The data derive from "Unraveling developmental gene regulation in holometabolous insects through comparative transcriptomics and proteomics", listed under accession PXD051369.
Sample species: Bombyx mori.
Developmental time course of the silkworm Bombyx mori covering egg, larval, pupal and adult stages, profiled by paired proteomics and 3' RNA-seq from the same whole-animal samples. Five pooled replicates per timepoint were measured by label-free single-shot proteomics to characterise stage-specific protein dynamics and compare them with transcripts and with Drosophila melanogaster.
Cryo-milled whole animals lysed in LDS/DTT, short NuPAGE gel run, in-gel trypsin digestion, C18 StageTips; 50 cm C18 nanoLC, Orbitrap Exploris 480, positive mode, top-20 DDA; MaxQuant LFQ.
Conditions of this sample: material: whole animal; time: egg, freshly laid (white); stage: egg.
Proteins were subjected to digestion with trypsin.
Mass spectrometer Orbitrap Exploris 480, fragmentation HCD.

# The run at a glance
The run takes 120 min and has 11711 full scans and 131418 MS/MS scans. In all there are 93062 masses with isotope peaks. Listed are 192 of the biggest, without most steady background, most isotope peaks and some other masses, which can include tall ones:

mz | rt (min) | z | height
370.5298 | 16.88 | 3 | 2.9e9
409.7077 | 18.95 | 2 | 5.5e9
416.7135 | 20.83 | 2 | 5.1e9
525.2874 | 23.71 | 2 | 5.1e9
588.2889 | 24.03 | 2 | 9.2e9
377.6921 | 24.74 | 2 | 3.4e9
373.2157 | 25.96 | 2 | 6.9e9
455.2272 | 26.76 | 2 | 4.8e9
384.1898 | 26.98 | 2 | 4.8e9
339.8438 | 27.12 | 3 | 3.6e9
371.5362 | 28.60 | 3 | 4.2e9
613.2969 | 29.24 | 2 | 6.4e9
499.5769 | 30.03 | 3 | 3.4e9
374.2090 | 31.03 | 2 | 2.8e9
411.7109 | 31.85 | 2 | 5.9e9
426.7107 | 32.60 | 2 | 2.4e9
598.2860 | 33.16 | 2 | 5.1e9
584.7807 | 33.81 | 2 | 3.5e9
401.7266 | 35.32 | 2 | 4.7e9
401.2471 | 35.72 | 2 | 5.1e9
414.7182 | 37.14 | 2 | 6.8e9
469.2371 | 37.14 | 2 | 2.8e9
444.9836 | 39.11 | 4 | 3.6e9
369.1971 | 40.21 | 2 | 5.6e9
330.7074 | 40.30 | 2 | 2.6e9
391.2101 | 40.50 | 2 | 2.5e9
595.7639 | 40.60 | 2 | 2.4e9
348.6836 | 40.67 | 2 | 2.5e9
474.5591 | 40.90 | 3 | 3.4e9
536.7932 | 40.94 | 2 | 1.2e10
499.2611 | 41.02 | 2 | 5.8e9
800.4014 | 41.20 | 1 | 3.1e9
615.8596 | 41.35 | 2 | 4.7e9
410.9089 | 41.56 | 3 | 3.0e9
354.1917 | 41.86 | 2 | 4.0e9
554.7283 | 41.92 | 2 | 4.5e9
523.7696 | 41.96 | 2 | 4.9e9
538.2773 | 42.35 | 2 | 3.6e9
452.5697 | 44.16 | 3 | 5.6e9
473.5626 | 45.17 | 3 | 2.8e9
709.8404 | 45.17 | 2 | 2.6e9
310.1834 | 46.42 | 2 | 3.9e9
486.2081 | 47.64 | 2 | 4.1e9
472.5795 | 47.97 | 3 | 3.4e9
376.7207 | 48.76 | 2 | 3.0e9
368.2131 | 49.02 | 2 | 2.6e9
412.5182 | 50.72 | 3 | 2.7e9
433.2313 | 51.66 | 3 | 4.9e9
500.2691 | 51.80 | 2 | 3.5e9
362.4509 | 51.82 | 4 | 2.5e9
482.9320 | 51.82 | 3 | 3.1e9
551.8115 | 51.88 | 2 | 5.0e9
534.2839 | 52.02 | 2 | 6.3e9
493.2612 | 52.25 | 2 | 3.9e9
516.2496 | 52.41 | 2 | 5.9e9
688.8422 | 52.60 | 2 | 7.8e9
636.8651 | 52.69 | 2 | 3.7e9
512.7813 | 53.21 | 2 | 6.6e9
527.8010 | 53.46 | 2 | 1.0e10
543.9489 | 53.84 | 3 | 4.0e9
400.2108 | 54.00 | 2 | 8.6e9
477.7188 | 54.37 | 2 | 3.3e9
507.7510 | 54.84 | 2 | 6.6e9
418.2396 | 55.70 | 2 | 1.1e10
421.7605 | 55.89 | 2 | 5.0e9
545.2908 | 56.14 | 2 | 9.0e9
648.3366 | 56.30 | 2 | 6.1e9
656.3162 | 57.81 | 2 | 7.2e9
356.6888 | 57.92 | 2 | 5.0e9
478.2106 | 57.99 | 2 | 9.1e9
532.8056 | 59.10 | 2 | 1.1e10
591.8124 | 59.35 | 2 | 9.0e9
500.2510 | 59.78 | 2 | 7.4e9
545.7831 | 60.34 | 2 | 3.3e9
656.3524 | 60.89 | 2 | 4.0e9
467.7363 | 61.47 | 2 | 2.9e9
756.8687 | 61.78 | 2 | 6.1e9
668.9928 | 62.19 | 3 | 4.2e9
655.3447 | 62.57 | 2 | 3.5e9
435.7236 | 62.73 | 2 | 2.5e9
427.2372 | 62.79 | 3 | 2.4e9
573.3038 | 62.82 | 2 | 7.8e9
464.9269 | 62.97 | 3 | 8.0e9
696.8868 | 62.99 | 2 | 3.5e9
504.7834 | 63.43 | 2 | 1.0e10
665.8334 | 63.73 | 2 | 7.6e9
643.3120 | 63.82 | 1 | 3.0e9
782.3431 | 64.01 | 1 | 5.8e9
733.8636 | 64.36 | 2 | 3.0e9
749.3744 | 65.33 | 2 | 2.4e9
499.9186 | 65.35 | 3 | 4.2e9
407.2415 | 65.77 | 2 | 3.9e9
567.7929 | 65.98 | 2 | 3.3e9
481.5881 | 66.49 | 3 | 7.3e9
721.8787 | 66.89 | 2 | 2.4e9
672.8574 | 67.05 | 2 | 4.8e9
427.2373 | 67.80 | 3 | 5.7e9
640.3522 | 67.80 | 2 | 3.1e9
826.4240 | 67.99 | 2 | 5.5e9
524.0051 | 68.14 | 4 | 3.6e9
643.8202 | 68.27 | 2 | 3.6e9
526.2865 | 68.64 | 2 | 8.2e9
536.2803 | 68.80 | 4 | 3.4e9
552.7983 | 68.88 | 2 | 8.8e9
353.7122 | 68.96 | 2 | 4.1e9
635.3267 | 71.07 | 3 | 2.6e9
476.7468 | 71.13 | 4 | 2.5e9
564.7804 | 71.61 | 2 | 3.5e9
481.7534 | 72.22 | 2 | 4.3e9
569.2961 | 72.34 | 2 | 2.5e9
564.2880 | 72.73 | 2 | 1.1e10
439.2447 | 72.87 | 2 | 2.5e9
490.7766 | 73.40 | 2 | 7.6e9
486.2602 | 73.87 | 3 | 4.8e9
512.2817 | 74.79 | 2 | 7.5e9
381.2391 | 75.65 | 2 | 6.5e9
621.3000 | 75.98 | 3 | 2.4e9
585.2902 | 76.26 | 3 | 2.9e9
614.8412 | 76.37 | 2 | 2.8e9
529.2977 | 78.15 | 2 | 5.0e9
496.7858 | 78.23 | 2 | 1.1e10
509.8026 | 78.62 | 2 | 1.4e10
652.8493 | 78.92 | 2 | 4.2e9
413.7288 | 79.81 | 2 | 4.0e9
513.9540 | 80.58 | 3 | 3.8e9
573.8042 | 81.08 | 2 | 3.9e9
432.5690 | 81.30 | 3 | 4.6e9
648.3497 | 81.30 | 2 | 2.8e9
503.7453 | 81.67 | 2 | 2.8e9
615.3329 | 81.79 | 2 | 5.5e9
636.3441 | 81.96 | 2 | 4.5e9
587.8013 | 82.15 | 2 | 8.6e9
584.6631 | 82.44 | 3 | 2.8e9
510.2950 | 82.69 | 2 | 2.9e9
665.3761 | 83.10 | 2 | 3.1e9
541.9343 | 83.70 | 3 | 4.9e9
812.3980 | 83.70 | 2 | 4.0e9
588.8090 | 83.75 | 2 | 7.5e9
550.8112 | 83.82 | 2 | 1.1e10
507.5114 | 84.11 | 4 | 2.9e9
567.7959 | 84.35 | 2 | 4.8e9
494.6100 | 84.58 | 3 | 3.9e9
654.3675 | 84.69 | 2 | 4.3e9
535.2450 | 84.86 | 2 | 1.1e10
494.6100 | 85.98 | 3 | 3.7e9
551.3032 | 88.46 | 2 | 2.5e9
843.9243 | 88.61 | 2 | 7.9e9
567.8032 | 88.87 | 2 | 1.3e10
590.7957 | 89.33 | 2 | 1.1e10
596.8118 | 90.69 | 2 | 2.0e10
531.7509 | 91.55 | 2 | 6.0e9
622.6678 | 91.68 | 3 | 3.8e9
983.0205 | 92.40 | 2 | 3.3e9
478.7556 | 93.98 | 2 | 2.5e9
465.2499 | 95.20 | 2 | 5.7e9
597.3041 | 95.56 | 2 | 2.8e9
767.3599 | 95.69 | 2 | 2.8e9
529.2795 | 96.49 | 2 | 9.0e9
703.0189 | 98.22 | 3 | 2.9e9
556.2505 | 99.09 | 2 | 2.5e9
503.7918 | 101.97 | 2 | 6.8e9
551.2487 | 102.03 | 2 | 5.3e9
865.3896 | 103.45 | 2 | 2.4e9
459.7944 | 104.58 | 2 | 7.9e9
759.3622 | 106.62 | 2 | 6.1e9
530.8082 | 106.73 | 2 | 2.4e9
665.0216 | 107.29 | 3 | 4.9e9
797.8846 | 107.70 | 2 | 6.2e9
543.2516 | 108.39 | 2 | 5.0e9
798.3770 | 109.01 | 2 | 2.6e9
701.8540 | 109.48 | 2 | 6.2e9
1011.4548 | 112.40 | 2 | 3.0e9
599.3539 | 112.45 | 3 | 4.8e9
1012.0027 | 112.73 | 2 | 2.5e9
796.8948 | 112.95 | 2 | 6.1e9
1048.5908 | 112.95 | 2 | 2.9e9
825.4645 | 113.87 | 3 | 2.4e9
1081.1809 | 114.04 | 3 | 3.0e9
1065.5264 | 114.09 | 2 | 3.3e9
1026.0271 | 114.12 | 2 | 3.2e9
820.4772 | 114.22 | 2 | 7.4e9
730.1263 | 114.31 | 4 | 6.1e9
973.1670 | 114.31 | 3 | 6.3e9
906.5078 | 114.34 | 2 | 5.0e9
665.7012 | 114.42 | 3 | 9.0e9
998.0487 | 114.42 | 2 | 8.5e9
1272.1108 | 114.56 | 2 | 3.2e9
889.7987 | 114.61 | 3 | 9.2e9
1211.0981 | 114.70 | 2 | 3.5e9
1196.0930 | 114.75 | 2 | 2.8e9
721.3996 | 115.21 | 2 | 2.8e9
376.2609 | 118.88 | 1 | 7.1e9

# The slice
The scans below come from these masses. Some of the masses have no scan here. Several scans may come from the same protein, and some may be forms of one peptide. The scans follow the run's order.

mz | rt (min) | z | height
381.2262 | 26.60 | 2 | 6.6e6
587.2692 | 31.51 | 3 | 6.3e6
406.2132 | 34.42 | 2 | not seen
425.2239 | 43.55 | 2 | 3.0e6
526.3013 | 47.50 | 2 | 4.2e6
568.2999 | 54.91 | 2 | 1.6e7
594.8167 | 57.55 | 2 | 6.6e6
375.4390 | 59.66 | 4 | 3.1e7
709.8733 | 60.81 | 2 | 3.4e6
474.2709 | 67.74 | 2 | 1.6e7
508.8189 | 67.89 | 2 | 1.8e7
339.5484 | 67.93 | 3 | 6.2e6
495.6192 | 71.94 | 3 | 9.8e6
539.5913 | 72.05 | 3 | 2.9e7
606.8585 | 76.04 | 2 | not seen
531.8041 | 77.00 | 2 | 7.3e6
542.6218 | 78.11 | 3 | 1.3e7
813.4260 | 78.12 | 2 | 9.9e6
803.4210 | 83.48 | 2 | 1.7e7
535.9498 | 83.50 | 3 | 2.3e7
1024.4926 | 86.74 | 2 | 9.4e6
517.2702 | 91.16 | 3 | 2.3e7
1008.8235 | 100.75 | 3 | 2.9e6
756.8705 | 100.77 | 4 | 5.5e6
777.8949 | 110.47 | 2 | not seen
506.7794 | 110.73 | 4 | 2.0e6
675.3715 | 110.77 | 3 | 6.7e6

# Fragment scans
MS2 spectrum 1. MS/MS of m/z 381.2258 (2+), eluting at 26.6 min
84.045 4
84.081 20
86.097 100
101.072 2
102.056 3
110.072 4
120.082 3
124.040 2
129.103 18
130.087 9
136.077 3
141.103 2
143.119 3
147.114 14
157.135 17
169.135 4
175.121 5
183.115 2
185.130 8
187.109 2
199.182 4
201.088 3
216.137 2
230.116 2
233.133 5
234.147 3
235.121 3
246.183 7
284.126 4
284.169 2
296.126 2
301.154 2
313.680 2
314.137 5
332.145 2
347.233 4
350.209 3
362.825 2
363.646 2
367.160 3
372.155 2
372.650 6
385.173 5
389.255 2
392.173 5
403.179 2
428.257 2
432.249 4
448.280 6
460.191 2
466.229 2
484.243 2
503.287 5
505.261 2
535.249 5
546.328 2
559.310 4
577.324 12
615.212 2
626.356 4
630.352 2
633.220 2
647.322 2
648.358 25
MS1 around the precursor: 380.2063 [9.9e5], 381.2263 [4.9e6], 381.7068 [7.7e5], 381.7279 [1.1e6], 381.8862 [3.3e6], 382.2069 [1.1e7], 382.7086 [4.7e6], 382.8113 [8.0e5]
Match: LAETTVK - 99%
What each peak is:
y1 147.114
y2 246.183
y3 347.233
y4 448.280
y5 577.324
y6 648.358
b2 185.130
y1-H2O 129.103
y1-NH3 130.087
y5-H2O 559.310
y6-H2O 630.352
a2 157.135
internal AE 201.088
internal ETT-H2O 314.137
internal ETT 332.145
immonium E-H2O 84.045
immonium K-NH3 84.081
immonium L/I 86.097
immonium E 102.056

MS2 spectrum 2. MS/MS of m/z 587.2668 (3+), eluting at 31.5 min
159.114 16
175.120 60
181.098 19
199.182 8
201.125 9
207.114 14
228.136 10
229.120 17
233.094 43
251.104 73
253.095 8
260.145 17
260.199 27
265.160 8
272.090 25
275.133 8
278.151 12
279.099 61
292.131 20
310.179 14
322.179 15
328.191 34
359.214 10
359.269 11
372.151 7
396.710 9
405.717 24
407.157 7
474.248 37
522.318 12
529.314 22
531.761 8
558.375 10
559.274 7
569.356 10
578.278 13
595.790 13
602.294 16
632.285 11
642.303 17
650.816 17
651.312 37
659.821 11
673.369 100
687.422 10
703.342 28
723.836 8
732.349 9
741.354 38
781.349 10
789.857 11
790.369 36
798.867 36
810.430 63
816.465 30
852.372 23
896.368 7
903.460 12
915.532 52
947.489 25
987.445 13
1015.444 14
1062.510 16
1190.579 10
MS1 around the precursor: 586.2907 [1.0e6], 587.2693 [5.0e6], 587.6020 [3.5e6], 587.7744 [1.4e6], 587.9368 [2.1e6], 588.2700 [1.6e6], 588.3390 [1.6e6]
Match: YDYQQDHHSGPASVR - 99%
What each peak is:
y1 175.120
y5 529.314
y5++ 265.160
y7 673.369
y8 810.430
y8++ 405.717
y9 947.489
y9++ 474.248
y10 1062.510
y10++ 531.761
y11 1190.579
y11++ 595.790
y12++ 659.821
y13++ 741.354
y14++ 798.867
b2 279.099
y8-H2O++ 396.710
y12-H2O++ 650.816
y12-NH3++ 651.312
y13-H2O++ 732.349
y14-H2O++ 789.857
a2 251.104
internal DH 253.095
internal YQ 292.131
internal DYQ 407.157

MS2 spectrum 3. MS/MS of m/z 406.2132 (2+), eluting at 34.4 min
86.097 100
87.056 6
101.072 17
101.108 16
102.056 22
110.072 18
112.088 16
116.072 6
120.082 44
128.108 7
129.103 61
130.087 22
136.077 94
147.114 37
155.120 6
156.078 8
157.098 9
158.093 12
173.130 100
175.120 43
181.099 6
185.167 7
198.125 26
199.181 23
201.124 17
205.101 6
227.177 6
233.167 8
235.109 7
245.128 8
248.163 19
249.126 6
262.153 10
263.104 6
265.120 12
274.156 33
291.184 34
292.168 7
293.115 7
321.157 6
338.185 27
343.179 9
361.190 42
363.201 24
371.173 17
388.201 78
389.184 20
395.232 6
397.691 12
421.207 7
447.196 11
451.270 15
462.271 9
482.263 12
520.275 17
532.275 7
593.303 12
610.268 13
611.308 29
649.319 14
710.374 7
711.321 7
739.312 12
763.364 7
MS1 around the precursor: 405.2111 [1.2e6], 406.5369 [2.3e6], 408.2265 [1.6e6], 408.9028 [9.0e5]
Match: TVESFTK - 90%
What each peak is:
y1 147.114
y2 248.163
y3 395.232
y4 482.263
y5 611.308
y6 710.374
b2 201.124
y1-H2O 129.103
y1-NH3 130.087
y5-H2O 593.303
a2 173.130
immonium K 101.108
immonium E 102.056
immonium F 120.082

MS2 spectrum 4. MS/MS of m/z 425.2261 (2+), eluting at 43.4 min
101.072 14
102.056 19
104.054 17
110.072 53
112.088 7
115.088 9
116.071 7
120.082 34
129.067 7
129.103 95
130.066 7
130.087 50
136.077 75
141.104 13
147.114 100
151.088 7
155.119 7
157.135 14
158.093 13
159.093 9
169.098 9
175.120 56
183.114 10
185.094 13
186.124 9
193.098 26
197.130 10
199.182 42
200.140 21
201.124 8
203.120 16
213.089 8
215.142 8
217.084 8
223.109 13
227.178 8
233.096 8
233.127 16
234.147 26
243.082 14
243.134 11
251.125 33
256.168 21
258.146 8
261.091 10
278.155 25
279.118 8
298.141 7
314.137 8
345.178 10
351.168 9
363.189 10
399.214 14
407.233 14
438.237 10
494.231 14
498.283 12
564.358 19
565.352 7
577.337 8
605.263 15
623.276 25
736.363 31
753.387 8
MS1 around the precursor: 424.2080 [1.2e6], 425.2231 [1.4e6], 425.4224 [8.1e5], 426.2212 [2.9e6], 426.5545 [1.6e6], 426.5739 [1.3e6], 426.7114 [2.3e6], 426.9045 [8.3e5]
Match: ILEMESK - 95%
What each peak is:
y1 147.114
y2 234.147
y3 363.189
y4 494.231
y5 623.276
y6 736.363
b2 227.178
y1-H2O 129.103
y1-NH3 130.087
y3-H2O 345.178
y5-H2O 605.263
a2 199.182
immonium E 102.056
immonium M 104.054

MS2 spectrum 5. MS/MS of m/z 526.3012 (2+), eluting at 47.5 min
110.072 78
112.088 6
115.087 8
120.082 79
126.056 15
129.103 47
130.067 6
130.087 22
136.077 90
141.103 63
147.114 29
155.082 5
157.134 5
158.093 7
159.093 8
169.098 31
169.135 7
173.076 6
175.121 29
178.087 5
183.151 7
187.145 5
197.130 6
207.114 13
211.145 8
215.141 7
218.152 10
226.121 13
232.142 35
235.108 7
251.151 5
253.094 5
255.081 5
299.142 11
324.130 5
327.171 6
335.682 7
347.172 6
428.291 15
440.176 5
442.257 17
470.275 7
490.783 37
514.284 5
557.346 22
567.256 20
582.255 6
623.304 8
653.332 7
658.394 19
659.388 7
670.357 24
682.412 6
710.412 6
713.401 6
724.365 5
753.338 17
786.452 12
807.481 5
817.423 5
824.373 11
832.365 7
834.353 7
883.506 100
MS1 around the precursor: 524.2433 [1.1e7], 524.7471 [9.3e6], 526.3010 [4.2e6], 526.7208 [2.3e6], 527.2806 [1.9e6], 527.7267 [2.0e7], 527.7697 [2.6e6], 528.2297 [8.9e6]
Match: APPQTPALTR - 95%
What each peak is:
y1 175.121
y5 557.346
y6 658.394
y7 786.452
y8 883.506
y8++ 442.257
y9++ 490.783
b2 169.098
y1-NH3 158.093
a2 141.103
internal PQT 327.171
immonium R-NH3 112.088

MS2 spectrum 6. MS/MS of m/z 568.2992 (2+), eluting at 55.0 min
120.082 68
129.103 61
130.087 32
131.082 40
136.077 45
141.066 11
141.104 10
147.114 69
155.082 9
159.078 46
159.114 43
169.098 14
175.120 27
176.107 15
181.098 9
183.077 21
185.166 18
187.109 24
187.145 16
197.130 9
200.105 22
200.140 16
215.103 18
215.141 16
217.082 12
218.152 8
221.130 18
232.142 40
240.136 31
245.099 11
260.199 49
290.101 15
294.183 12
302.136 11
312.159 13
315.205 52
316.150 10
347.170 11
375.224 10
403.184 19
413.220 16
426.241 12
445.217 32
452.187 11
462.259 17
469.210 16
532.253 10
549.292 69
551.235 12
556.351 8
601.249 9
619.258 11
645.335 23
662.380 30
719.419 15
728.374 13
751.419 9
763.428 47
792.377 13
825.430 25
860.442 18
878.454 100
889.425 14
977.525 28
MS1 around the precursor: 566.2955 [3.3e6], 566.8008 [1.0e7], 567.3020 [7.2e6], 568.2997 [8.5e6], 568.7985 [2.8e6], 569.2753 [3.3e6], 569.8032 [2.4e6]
Match: ASVDTISSDIK - 99%
What each peak is:
y1 147.114
y2 260.199
y3 375.224
y4 462.259
y5 549.292
y6 662.380
y7 763.428
y8 878.454
y9 977.525
b2 159.078
y1-H2O 129.103
y1-NH3 130.087
y8-H2O 860.442
b2-H2O 141.066
b3-H2O 240.136
a2 131.082
internal SV-CO 159.114
internal SV-H2O 169.098
internal SV 187.109
internal TI-CO 187.145
internal TI-H2O 197.130
internal VD 215.103
internal TI 215.141
internal DT 217.082
internal SSD 290.101
internal SVD 302.136
internal VDT 316.150
internal SVDT 403.184

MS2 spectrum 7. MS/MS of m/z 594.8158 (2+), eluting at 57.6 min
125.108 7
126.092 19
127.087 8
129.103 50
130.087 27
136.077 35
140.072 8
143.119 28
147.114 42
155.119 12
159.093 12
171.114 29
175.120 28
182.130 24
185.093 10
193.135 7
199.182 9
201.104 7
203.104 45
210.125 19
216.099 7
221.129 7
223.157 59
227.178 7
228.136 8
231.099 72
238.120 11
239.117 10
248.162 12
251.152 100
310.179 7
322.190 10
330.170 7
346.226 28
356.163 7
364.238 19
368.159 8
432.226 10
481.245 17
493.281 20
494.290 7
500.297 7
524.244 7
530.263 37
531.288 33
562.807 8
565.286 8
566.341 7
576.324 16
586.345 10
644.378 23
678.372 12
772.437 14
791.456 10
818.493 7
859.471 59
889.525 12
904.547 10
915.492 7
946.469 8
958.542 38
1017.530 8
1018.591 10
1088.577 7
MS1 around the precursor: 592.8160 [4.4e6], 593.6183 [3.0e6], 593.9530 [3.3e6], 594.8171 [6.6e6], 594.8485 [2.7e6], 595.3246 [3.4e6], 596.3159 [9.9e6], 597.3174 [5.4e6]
Match: TEVSQLVQER - 99%
What each peak is:
y1 175.120
y3 432.226
y4 531.288
y5 644.378
y6 772.437
y7 859.471
y8 958.542
b2 231.099
b3 330.170
a2 203.104

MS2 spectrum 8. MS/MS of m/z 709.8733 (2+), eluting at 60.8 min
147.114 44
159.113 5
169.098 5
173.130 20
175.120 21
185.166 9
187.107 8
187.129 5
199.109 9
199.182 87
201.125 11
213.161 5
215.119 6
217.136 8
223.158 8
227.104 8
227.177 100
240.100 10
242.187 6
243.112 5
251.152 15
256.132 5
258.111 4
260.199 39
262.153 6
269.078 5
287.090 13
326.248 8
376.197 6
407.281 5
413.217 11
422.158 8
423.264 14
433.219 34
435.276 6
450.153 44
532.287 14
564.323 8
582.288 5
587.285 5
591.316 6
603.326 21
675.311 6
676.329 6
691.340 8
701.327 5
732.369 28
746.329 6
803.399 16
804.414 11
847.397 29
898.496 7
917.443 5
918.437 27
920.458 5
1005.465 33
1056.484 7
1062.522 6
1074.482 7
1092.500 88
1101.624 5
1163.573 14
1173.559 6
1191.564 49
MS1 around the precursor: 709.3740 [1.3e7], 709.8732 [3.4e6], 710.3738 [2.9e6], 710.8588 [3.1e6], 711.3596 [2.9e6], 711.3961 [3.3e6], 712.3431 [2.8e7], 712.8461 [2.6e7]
Match: LLVSSADEAVGGSGR picked at isotope +1 - 99%
What each peak is:
y1 175.120
y4 376.197
y5 433.219
y6 532.287
y7 603.326
y8 732.369
y9 847.397
y10 918.437
y11 1005.465
y12 1092.500
y13 1191.564
b2 227.177
b3 326.248
y12-H2O 1074.482
y13-H2O 1173.559
y13-H2O++ 587.285
a2 199.182
internal LV-CO 185.166
internal LV 213.161

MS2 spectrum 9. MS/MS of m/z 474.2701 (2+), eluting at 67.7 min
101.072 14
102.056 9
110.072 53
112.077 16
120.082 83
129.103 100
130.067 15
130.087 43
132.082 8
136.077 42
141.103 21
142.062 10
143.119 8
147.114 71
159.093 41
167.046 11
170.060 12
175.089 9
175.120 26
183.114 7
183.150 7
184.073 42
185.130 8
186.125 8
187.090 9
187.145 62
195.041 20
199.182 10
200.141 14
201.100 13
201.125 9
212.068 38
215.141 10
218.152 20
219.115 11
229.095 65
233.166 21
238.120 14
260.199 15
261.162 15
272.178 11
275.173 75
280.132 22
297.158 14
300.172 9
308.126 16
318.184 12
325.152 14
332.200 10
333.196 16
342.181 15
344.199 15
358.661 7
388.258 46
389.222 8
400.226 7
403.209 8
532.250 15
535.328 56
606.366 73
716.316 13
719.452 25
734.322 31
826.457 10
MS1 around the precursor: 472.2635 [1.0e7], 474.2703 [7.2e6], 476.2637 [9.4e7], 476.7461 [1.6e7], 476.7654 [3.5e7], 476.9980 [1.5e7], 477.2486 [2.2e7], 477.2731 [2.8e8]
Match: NNLAFIGAK - 99%
What each peak is:
y1 147.114
y2 218.152
y3 275.173
y4 388.258
y5 535.328
y6 606.366
y7 719.452
b2 229.095
b3 342.181
y1-H2O 129.103
y1-NH3 130.087
y2-H2O 200.141
y2-NH3 201.125
b2-NH3 212.068
b3-NH3 325.152
a2 201.100
internal LA 185.130
internal AF 219.115
internal FI-CO 233.166
internal FI 261.162
internal FIG 318.184
internal LAF 332.200
internal AFIG 389.222
immonium F 120.082

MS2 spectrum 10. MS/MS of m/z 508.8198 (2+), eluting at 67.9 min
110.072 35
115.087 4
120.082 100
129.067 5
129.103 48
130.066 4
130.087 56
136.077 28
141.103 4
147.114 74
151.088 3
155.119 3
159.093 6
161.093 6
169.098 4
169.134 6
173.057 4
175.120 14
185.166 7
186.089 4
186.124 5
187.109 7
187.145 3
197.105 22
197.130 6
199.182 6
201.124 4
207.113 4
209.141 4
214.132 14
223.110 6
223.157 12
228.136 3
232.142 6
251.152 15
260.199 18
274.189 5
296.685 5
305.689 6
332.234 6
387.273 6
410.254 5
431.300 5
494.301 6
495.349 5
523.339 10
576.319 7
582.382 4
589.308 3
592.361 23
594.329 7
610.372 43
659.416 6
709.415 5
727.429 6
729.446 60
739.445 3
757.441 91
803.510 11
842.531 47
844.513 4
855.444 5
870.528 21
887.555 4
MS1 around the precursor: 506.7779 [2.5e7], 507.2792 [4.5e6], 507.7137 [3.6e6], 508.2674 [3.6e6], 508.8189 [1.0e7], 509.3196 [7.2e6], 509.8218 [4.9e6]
Match: GRPVISFIK - 99%
What each peak is:
y1 147.114
y2 260.199
y4 494.301
y7 803.510
b2 214.132
b4 410.254
b5 523.339
b6 610.372
b6++ 305.689
b7 757.441
b8 870.528
y1-H2O 129.103
y1-NH3 130.087
b2-NH3 197.105
b6-H2O 592.361
b6-H2O++ 296.685
a7 729.446
a8 842.531
internal PV-CO 169.134
internal PV 197.130
internal IS 201.124
immonium F 120.082

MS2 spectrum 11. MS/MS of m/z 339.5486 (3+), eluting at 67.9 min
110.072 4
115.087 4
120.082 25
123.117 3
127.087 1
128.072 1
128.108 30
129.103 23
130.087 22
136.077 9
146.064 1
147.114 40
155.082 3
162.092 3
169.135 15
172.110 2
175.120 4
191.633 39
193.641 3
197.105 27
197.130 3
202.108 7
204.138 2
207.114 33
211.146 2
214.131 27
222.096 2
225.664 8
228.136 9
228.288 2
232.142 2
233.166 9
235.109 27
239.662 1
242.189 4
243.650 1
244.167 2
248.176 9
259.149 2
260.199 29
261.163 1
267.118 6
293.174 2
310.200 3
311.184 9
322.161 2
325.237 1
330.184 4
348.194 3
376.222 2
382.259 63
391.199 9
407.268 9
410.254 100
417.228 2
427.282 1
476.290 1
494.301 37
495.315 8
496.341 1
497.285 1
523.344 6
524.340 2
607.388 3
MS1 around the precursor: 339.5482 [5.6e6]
The same neutral mass as scan 10, at another charge and at about the same time. The peaks in common include scan 10's b2, b4, b5, y1, y2 and y4.
Match: GRPVISFIK - 99%
What each peak is:
y1 147.114
y2 260.199
y3 407.268
y3++ 204.138
y4 494.301
y5 607.388
b2 214.131
b3 311.184
b4 410.254
b5 523.344
y1-H2O 129.103
y1-NH3 130.087
y2-H2O 242.189
y4-H2O 476.290
b2-NH3 197.105
b3-H2O 293.174
a4 382.259
internal PV-CO 169.135
internal PV 197.130
internal SF-CO 207.114
internal FI-CO 233.166
internal SF 235.109
internal FI 261.163
internal ISF-H2O 330.184
internal ISF 348.194
immonium F 120.082

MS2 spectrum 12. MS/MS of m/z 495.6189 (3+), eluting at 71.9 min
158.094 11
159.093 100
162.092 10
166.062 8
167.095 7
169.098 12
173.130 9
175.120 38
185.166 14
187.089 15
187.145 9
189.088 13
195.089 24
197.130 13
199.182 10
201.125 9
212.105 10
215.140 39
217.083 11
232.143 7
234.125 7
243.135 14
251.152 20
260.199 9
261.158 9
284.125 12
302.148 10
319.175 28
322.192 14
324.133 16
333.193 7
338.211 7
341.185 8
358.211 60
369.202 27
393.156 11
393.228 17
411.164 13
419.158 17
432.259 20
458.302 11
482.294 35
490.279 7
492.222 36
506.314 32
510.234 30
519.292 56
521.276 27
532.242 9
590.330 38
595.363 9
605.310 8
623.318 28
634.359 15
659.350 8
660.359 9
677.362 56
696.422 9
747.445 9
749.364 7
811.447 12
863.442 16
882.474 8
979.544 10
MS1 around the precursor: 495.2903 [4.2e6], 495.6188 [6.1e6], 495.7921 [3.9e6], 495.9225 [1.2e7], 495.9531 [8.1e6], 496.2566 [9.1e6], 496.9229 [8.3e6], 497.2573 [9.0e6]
Match: LHAALPADTLLGHR - 99%
What each peak is:
y1 175.120
y3 369.202
y4 482.294
y5 595.363
y6 696.422
y7 811.447
y8 882.474
y9 979.544
y9++ 490.279
b2 251.152
b3 322.192
b4 393.228
b5 506.314
y1-NH3 158.094
internal PAD 284.125

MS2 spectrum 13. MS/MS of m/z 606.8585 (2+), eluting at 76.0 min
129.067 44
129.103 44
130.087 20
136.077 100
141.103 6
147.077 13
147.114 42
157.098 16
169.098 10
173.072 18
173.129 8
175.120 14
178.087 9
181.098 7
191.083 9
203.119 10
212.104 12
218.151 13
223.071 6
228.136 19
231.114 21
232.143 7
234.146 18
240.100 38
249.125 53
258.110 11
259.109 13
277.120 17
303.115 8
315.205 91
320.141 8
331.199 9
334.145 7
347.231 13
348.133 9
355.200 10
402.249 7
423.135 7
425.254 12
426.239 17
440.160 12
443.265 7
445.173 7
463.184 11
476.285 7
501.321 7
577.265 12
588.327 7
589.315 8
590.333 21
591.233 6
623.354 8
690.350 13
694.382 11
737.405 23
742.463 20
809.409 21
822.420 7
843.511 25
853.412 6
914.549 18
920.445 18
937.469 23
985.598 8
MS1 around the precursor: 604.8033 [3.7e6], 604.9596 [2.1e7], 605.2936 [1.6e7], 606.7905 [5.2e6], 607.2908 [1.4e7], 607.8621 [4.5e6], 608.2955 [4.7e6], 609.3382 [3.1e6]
Match: GVAAATGALVGAVR - 99%
What each peak is:
y1 175.120
y4 402.249
y5 501.321
y8 742.463
y9 843.511
y10 914.549
b2 157.098
b3 228.136
a2 129.103

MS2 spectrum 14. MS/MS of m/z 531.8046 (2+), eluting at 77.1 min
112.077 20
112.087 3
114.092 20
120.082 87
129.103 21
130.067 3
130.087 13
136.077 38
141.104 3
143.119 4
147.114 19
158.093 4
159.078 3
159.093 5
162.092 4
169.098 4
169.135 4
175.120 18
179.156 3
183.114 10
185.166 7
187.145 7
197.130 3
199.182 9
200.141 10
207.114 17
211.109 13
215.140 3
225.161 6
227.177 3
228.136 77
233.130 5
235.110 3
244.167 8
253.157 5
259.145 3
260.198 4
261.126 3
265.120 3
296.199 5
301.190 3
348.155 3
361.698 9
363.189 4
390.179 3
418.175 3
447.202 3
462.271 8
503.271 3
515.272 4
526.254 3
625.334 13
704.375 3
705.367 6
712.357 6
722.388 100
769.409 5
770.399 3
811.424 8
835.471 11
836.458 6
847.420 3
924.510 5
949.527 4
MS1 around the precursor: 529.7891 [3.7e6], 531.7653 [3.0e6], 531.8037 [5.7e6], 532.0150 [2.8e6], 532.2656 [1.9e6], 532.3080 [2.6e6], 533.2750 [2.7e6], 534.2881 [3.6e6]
Match: LNIPYSVTR - 99%
What each peak is:
y1 175.120
y4 462.271
y5 625.334
y6 722.388
y6++ 361.698
y7 835.471
b2 228.136
y1-NH3 158.093
y2-NH3 259.145
y6-H2O 704.375
y6-NH3 705.367
b2-NH3 211.109
a2 200.141
internal PY-CO 233.130
internal PY 261.126
internal PYS 348.155
immonium R-NH3 112.087
immonium Y 136.077

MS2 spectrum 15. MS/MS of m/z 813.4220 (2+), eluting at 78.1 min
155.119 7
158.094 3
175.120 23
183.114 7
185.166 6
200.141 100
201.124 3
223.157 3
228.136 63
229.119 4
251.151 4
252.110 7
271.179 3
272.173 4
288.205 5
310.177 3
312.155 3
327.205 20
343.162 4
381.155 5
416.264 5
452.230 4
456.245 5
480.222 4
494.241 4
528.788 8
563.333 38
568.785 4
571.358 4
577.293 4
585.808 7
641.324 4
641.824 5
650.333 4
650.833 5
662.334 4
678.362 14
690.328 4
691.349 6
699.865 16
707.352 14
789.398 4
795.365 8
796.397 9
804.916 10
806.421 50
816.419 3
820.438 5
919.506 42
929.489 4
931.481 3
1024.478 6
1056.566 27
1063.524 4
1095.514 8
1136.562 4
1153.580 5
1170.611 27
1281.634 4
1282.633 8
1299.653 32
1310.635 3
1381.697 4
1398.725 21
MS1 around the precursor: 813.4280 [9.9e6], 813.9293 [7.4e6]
Match: NIVENHIQDFQIR - 90%
What each peak is:
y1 175.120
y2 288.205
y3 416.264
y4 563.333
y5 678.362
y6 806.421
y7 919.506
y8 1056.566
y8++ 528.788
y9 1170.611
y9++ 585.808
y10 1299.653
y10++ 650.333
y11 1398.725
y11++ 699.865
b2 228.136
b3 327.205
b4 456.245
b6 707.352
b7 820.438
b9 1063.524
y1-NH3 158.094
y2-NH3 271.179
y6-NH3 789.398
y9-NH3 1153.580
y9-NH3++ 577.293
y10-H2O 1281.634
y10-NH3 1282.633
y10-H2O++ 641.324
y11-NH3 1381.697
y11-NH3++ 691.349
b3-NH3 310.177
b6-NH3 690.328
a2 200.141
parent-NH3++ 804.916
internal VE-CO 201.124
internal HI-CO 223.157
internal VE 229.119
internal HI 251.151
internal NH 252.110
internal VEN 343.162
internal ENH 381.155
internal VENH 480.222
internal ENHI 494.241
y10-H2O++ M+1 641.824
y10++ M+1 650.833

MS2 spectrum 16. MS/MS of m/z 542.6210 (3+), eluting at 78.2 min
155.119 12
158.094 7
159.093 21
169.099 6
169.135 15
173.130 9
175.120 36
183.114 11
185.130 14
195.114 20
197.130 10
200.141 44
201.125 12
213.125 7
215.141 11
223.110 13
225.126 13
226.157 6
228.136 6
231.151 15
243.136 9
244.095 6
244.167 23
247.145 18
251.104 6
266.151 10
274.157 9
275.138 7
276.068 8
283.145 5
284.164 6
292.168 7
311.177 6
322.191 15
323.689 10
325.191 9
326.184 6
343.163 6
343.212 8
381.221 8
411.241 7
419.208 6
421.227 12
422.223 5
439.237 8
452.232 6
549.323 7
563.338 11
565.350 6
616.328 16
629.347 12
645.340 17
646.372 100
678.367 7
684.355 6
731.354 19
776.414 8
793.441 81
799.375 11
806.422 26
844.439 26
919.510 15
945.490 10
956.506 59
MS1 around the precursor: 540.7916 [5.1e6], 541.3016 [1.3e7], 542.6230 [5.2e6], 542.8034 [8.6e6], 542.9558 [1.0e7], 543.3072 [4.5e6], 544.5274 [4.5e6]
Same neutral mass as scan 15, at another charge and at about the same time. Recurring here: scan 15's b2, y1, y4, y5, y6 and y7.
Match: NIVENHIQDFQIR - 99%
What each peak is:
y1 175.120
y4 563.338
y5 678.367
y6 806.422
y7 919.510
b2 228.136
y1-NH3 158.094
a2 200.141
Probable co-eluting peptide: KYFPLNFR/2 at m/z 542.80, with b2 292.168, y2 322.191, b3 439.237, y4 549.323, y5 646.372, y6 793.441, y7 956.506

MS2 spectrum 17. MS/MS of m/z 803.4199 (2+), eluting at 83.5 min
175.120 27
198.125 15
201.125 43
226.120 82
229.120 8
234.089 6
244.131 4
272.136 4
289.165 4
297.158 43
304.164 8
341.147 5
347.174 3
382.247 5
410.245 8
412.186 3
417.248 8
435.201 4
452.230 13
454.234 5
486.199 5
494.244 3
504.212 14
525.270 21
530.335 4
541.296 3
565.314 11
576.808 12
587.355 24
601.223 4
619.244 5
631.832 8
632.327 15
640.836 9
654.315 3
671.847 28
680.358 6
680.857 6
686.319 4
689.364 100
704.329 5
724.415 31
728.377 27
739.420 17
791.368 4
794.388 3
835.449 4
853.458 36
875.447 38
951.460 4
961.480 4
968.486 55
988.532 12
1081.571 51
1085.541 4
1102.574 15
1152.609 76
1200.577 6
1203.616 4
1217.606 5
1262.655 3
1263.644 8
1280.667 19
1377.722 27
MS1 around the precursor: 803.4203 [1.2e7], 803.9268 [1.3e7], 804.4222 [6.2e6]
Match: DLPQALDEHGLIER - 99%
What each peak is:
y1 175.120
y2 304.164
y3 417.248
y4 530.335
y5 587.355
y6 724.415
y7 853.458
y8 968.486
y9 1081.571
y10 1152.609
y10++ 576.808
y11 1280.667
y11++ 640.836
y12 1377.722
y12++ 689.364
b2 229.120
b4 454.234
b5 525.270
y7-H2O 835.449
y8-NH3 951.460
y11-H2O 1262.655
y11-NH3 1263.644
y11-H2O++ 631.832
y11-NH3++ 632.327
y12-H2O++ 680.358
y12-NH3++ 680.857
a2 201.125
internal PQ-CO 198.125
internal PQ 226.120
internal PQA 297.158
internal LPQA 410.245
internal PQALDE 654.315

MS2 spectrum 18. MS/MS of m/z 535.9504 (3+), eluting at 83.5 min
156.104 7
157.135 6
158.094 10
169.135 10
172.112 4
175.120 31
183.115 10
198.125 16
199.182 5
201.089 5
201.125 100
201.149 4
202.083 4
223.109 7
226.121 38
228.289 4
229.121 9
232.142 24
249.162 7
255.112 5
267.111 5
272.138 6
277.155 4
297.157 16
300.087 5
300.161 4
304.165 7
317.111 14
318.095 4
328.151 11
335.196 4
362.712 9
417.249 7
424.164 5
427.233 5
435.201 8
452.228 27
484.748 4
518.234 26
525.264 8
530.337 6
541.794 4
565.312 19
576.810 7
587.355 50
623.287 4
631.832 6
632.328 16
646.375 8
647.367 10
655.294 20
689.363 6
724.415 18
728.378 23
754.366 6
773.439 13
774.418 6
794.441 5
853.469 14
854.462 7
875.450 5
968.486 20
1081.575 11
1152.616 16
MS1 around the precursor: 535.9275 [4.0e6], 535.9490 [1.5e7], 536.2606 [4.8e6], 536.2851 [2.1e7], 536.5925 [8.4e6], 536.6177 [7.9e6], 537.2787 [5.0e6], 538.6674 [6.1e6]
Same neutral mass as scan 17, at another charge and at about the same time. Shared peaks include that scan's y5, y6, y7, y8, y9, y10, y10++ and y12++.
Match: DLPQALDEHGLIER - 99%
What each peak is:
y1 175.120
y2 304.165
y3 417.249
y4 530.337
y5 587.355
y6 724.415
y6++ 362.712
y7 853.469
y7++ 427.233
y8 968.486
y8++ 484.748
y9 1081.575
y10 1152.616
y10++ 576.810
y12++ 689.363
b2 229.121
b5 525.264
y1-NH3 158.094
y11-H2O++ 631.832
y11-NH3++ 632.328
a2 201.125
internal PQ-CO 198.125
internal PQ 226.121
internal EH 267.111
internal PQA 297.157

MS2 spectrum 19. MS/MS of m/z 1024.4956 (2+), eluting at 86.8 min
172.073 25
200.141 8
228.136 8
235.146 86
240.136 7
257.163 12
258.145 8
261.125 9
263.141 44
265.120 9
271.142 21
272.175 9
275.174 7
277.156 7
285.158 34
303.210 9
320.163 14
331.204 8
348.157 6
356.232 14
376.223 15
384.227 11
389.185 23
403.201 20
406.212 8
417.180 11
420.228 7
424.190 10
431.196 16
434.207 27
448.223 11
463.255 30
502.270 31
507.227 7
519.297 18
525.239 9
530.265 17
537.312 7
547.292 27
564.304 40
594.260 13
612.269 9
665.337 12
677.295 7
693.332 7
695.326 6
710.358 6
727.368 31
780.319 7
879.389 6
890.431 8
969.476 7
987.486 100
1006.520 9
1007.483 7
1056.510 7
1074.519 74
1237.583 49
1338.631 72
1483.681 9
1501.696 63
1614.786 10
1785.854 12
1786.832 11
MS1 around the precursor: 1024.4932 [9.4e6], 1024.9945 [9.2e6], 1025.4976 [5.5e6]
Match: YVGNLYTYSPYYTSTQK - 99%
What each peak is:
y2 275.174
y3 376.223
y4 463.255
y5 564.304
y6 727.368
y7 890.431
y8 987.486
y9 1074.519
y10 1237.583
y11 1338.631
y12 1501.696
y13 1614.786
y15 1785.854
b2 263.141
b3 320.163
b4 434.207
b5 547.292
b6 710.358
y2-H2O 257.163
y2-NH3 258.145
y8-H2O 969.476
y9-H2O 1056.510
y12-H2O 1483.681
b4-NH3 417.180
b5-NH3 530.265
b6-NH3 693.332
a2 235.146
a4 406.212
a5 519.297
internal GN 172.073
internal NL-CO 200.141
internal NL 228.136
internal PY 261.125
internal YT 265.120
internal VGN 271.142
internal LY 277.156
internal GNL 285.158
internal YSP 348.157
internal VGNL 384.227
internal PYY 424.190
internal GNLY 448.223
internal PYYT 525.239
internal PYYTS 612.269

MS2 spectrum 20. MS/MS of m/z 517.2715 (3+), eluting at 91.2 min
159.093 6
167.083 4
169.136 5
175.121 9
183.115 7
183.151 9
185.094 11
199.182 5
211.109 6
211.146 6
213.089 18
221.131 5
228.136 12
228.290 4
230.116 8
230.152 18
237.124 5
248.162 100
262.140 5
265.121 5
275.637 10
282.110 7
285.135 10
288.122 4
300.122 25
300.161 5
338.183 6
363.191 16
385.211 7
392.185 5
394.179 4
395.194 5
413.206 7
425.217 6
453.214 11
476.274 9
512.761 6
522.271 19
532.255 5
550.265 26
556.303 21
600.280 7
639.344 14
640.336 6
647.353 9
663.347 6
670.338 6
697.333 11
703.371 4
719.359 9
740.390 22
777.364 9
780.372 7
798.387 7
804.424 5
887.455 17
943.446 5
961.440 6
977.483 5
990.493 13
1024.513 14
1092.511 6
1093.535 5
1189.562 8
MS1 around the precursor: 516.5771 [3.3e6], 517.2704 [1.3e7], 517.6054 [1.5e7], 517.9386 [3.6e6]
Match: LPDSLHFTYLDTK - 99%
What each peak is:
y2 248.162
y3 363.191
y4 476.274
y5 639.344
y6 740.390
y7 887.455
y8 1024.513
y8++ 512.761
y11++ 670.338
b2 211.146
b4 413.206
b6 663.347
y2-H2O 230.152
b4-H2O 395.194
a2 183.151
a4 385.211
internal PDS-H2O 282.110
internal PDS 300.122
internal SLH 338.183
internal YLD 392.185
internal DSLH 453.214
internal PDSLH 550.265
internal PDSLHF 697.333

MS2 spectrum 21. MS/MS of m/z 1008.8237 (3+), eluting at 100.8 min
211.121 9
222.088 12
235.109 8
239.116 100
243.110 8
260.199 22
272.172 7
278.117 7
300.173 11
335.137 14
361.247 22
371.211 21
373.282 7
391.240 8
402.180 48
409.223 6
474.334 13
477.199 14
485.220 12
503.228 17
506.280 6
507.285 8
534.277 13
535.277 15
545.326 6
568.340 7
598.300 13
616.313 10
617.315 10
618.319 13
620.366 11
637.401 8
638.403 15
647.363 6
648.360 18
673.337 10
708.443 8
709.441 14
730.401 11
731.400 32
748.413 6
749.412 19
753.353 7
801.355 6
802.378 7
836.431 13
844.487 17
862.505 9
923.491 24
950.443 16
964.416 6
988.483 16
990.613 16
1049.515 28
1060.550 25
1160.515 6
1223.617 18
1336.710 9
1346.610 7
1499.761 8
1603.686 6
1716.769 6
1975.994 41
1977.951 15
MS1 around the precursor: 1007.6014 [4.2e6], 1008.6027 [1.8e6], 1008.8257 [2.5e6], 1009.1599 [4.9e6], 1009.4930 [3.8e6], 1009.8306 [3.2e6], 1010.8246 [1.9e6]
Match: THYTLGYNVPSYEYLYHSGNEYLLK - 99%
What each peak is:
y2 260.199
y3 373.282
y8 923.491
y9 1060.550
y10 1223.617
y11 1336.710
y12 1499.761
y16++ 988.483
b2 239.116
b3 402.180
b4 503.228
b5 616.313
b6 673.337
b8 950.443
b9 1049.515
y5-NH3 648.360
b4-H2O 485.220
b4-H2O++ 243.110
b5-H2O 598.300
a2 211.121
internal YN 278.117
internal GYN 335.137
internal PSYE 477.199
internal PSYEYL 753.353

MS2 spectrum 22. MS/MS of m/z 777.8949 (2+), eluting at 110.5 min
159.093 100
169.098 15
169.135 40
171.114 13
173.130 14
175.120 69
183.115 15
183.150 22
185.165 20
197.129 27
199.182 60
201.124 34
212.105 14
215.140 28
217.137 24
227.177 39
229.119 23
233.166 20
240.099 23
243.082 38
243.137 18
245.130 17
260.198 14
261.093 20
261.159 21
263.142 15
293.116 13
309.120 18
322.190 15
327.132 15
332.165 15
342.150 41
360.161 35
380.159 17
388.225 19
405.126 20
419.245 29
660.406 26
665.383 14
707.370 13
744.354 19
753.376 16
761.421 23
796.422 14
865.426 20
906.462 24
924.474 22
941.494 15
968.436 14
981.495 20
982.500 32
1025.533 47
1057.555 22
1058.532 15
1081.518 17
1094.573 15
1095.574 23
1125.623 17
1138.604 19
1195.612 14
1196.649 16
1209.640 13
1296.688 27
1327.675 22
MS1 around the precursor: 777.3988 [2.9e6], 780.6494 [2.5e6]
Match: EQSAITYWMVAVR picked at isotope +1 - 99%
What each peak is:
y1 175.120
y6 761.421
y7 924.474
y8 1025.533
y9 1138.604
y10 1209.640
y11 1296.688
b2-H2O 240.099
b3-H2O 327.132
immonium W 159.093

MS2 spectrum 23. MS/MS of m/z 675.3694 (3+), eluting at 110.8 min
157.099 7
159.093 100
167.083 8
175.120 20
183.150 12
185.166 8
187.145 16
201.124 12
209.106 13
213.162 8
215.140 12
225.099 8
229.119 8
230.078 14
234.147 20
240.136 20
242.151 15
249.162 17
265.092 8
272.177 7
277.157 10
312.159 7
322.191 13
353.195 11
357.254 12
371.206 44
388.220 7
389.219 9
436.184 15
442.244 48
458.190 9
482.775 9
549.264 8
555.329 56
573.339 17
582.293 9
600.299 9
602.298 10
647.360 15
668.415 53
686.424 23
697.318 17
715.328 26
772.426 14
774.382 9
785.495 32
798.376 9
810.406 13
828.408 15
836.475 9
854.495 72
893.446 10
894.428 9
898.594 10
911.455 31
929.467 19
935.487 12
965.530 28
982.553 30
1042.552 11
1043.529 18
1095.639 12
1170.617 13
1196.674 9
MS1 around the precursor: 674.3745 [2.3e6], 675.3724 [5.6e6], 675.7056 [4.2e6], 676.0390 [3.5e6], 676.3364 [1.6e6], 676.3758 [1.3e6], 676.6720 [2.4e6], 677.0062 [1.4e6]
Match: EKDNIDITLQWLIAHSK - 99%
What each peak is:
y2 234.147
y3 371.206
y4 442.244
y5 555.329
y6 668.415
y7 854.495
y8 982.553
y9 1095.639
b5 600.299
b6 715.328
b7 828.408
b8 929.467
b9 1042.552
b10 1170.617
y3-H2O 353.195
y7-H2O 836.475
y8-NH3 965.530
y8-H2O++ 482.775
b2-H2O 240.136
b5-H2O 582.293
b6-H2O 697.318
b7-H2O 810.406
b8-H2O 911.455
internal IT-CO 187.145
internal ID-CO 201.124
internal AH 209.106
internal IT 215.140
internal HS 225.099
internal ID 229.119
internal DN 230.078
internal LQ 242.151
internal IAH 322.191
internal DNID 458.190
immonium W 159.093

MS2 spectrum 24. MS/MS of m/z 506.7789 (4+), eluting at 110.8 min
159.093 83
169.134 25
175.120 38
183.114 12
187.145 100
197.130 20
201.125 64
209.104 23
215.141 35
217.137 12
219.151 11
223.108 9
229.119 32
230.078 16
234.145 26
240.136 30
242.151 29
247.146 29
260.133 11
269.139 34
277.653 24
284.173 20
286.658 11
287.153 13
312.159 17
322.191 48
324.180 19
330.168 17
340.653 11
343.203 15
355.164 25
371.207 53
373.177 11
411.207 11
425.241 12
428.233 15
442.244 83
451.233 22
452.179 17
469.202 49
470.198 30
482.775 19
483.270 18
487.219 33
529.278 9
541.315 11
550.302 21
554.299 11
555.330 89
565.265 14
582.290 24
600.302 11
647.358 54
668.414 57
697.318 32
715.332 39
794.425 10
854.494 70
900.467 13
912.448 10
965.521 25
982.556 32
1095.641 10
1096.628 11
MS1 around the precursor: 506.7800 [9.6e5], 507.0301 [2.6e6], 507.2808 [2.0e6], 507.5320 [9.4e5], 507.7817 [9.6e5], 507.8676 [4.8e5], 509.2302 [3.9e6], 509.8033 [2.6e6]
The same neutral mass as scan 23, at another charge and at about the same time. Shared peaks include scan 23's y2, y3, y4, y5, y6, y7, y8 and y9.
Match: EKDNIDITLQWLIAHSK - 99%
What each peak is:
y2 234.145
y3 371.207
y4 442.244
y5 555.330
y6 668.414
y7 854.494
y8 982.556
y9 1095.641
b3 373.177
b4 487.219
b5 600.302
b6 715.332
y8-NH3 965.521
y8-H2O++ 482.775
y8-NH3++ 483.270
b2-H2O 240.136
b3-H2O 355.164
b5-H2O 582.290
b6-H2O 697.318
internal IT-CO 187.145
internal IT-H2O 197.130
internal ID-CO 201.125
internal AH 209.104
internal IT 215.141
internal ID 229.119
internal DN 230.078
internal LQ 242.151
internal DIT-H2O 312.159
internal IAH 322.191
internal DIT 330.168
internal TLQ 343.203
internal LQW 428.233
internal TLQW 529.278
internal LQWL 541.315
immonium W 159.093

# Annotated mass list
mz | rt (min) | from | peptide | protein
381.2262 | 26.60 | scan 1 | LAETTVK | Dolichyl-diphosphooligosaccharide--protein glycosyltransferase subunit 1 (A0A8R1WP08)
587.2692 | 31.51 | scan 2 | YDYQQDHHSGPASVR | Dolichyl-diphosphooligosaccharide--protein glycosyltransferase subunit 1 (A0A8R1WP08)
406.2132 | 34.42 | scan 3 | TVESFTK | Dolichyl-diphosphooligosaccharide--protein glycosyltransferase subunit 1 (A0A8R1WP08)
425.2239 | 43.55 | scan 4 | ILEMESK | Huntingtin-interacting protein 1 (A0A8R2C991)
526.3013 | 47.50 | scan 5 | APPQTPALTR | Huntingtin-interacting protein 1 (A0A8R2C991)
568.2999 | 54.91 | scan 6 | ASVDTISSDIK | Dolichyl-diphosphooligosaccharide--protein glycosyltransferase subunit 1 (A0A8R1WP08)
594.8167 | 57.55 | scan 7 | TEVSQLVQER | Huntingtin-interacting protein 1 (A0A8R2C991)
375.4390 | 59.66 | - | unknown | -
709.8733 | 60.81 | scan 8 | LLVSSADEAVGGSGR picked at isotope +1 | Huntingtin-interacting protein 1 (A0A8R2C991)
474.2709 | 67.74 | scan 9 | NNLAFIGAK | Dolichyl-diphosphooligosaccharide--protein glycosyltransferase subunit 1 (A0A8R1WP08)
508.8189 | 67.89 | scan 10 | GRPVISFIK | Dolichyl-diphosphooligosaccharide--protein glycosyltransferase subunit 1 (A0A8R1WP08)
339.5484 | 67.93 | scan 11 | GRPVISFIK | Dolichyl-diphosphooligosaccharide--protein glycosyltransferase subunit 1 (A0A8R1WP08)
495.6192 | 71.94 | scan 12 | LHAALPADTLLGHR | Huntingtin-interacting protein 1 (A0A8R2C991)
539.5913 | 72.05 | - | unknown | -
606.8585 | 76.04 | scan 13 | GVAAATGALVGAVR | Huntingtin-interacting protein 1 (A0A8R2C991)
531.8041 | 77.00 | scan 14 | LNIPYSVTR | Dolichyl-diphosphooligosaccharide--protein glycosyltransferase subunit 1 (A0A8R1WP08)
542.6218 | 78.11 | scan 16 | NIVENHIQDFQIR | Dolichyl-diphosphooligosaccharide--protein glycosyltransferase subunit 1 (A0A8R1WP08)
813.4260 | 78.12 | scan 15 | NIVENHIQDFQIR | Dolichyl-diphosphooligosaccharide--protein glycosyltransferase subunit 1 (A0A8R1WP08)
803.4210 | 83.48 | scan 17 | DLPQALDEHGLIER | Uncharacterized protein (A0A8R2G9S0)
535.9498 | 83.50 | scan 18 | DLPQALDEHGLIER | Uncharacterized protein (A0A8R2G9S0)
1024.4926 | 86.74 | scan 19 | YVGNLYTYSPYYTSTQK | Dolichyl-diphosphooligosaccharide--protein glycosyltransferase subunit 1 (A0A8R1WP08)
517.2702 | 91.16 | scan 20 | LPDSLHFTYLDTK | Dolichyl-diphosphooligosaccharide--protein glycosyltransferase subunit 1 (A0A8R1WP08)
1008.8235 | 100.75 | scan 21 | THYTLGYNVPSYEYLYHSGNEYLLK | Dolichyl-diphosphooligosaccharide--protein glycosyltransferase subunit 1 (A0A8R1WP08)
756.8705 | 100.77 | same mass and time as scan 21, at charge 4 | THYTLGYNVPSYEYLYHSGNEYLLK | Dolichyl-diphosphooligosaccharide--protein glycosyltransferase subunit 1 (A0A8R1WP08)
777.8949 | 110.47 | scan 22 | EQSAITYWMVAVR picked at isotope +1 | Huntingtin-interacting protein 1 (A0A8R2C991)
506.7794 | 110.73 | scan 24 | EKDNIDITLQWLIAHSK | Uncharacterized protein (A0A8R2G9S0)
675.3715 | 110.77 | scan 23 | EKDNIDITLQWLIAHSK | Uncharacterized protein (A0A8R2G9S0)

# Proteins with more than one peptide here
- Scans 1, 2, 3, 6, 9, 10, 11, 14, 15, 16, 19, 20 and 21: 11 peptides of Dolichyl-diphosphooligosaccharide--protein glycosyltransferase subunit 1 (A0A8R1WP08). These scans cover residues 26-36, 80-88, 97-103, 154-170, 179-185, 262-276, 326-350, 381-411 and 413-425 of its 468 residues.
- Scans 4, 5, 7, 8, 12, 13 and 22: 7 peptides of Huntingtin-interacting protein 1 (A0A8R2C991). These scans cover residues 58-70, 234-247, 366-375, 1375-1389, 1415-1424, 1431-1444 and 1468-1474 of its 1515 residues.
- Scans 17, 18, 23 and 24: 2 peptides of Uncharacterized protein (692858, A0A8R2G9S0). These scans cover residues 133-146 and 166-182 of its 662 residues.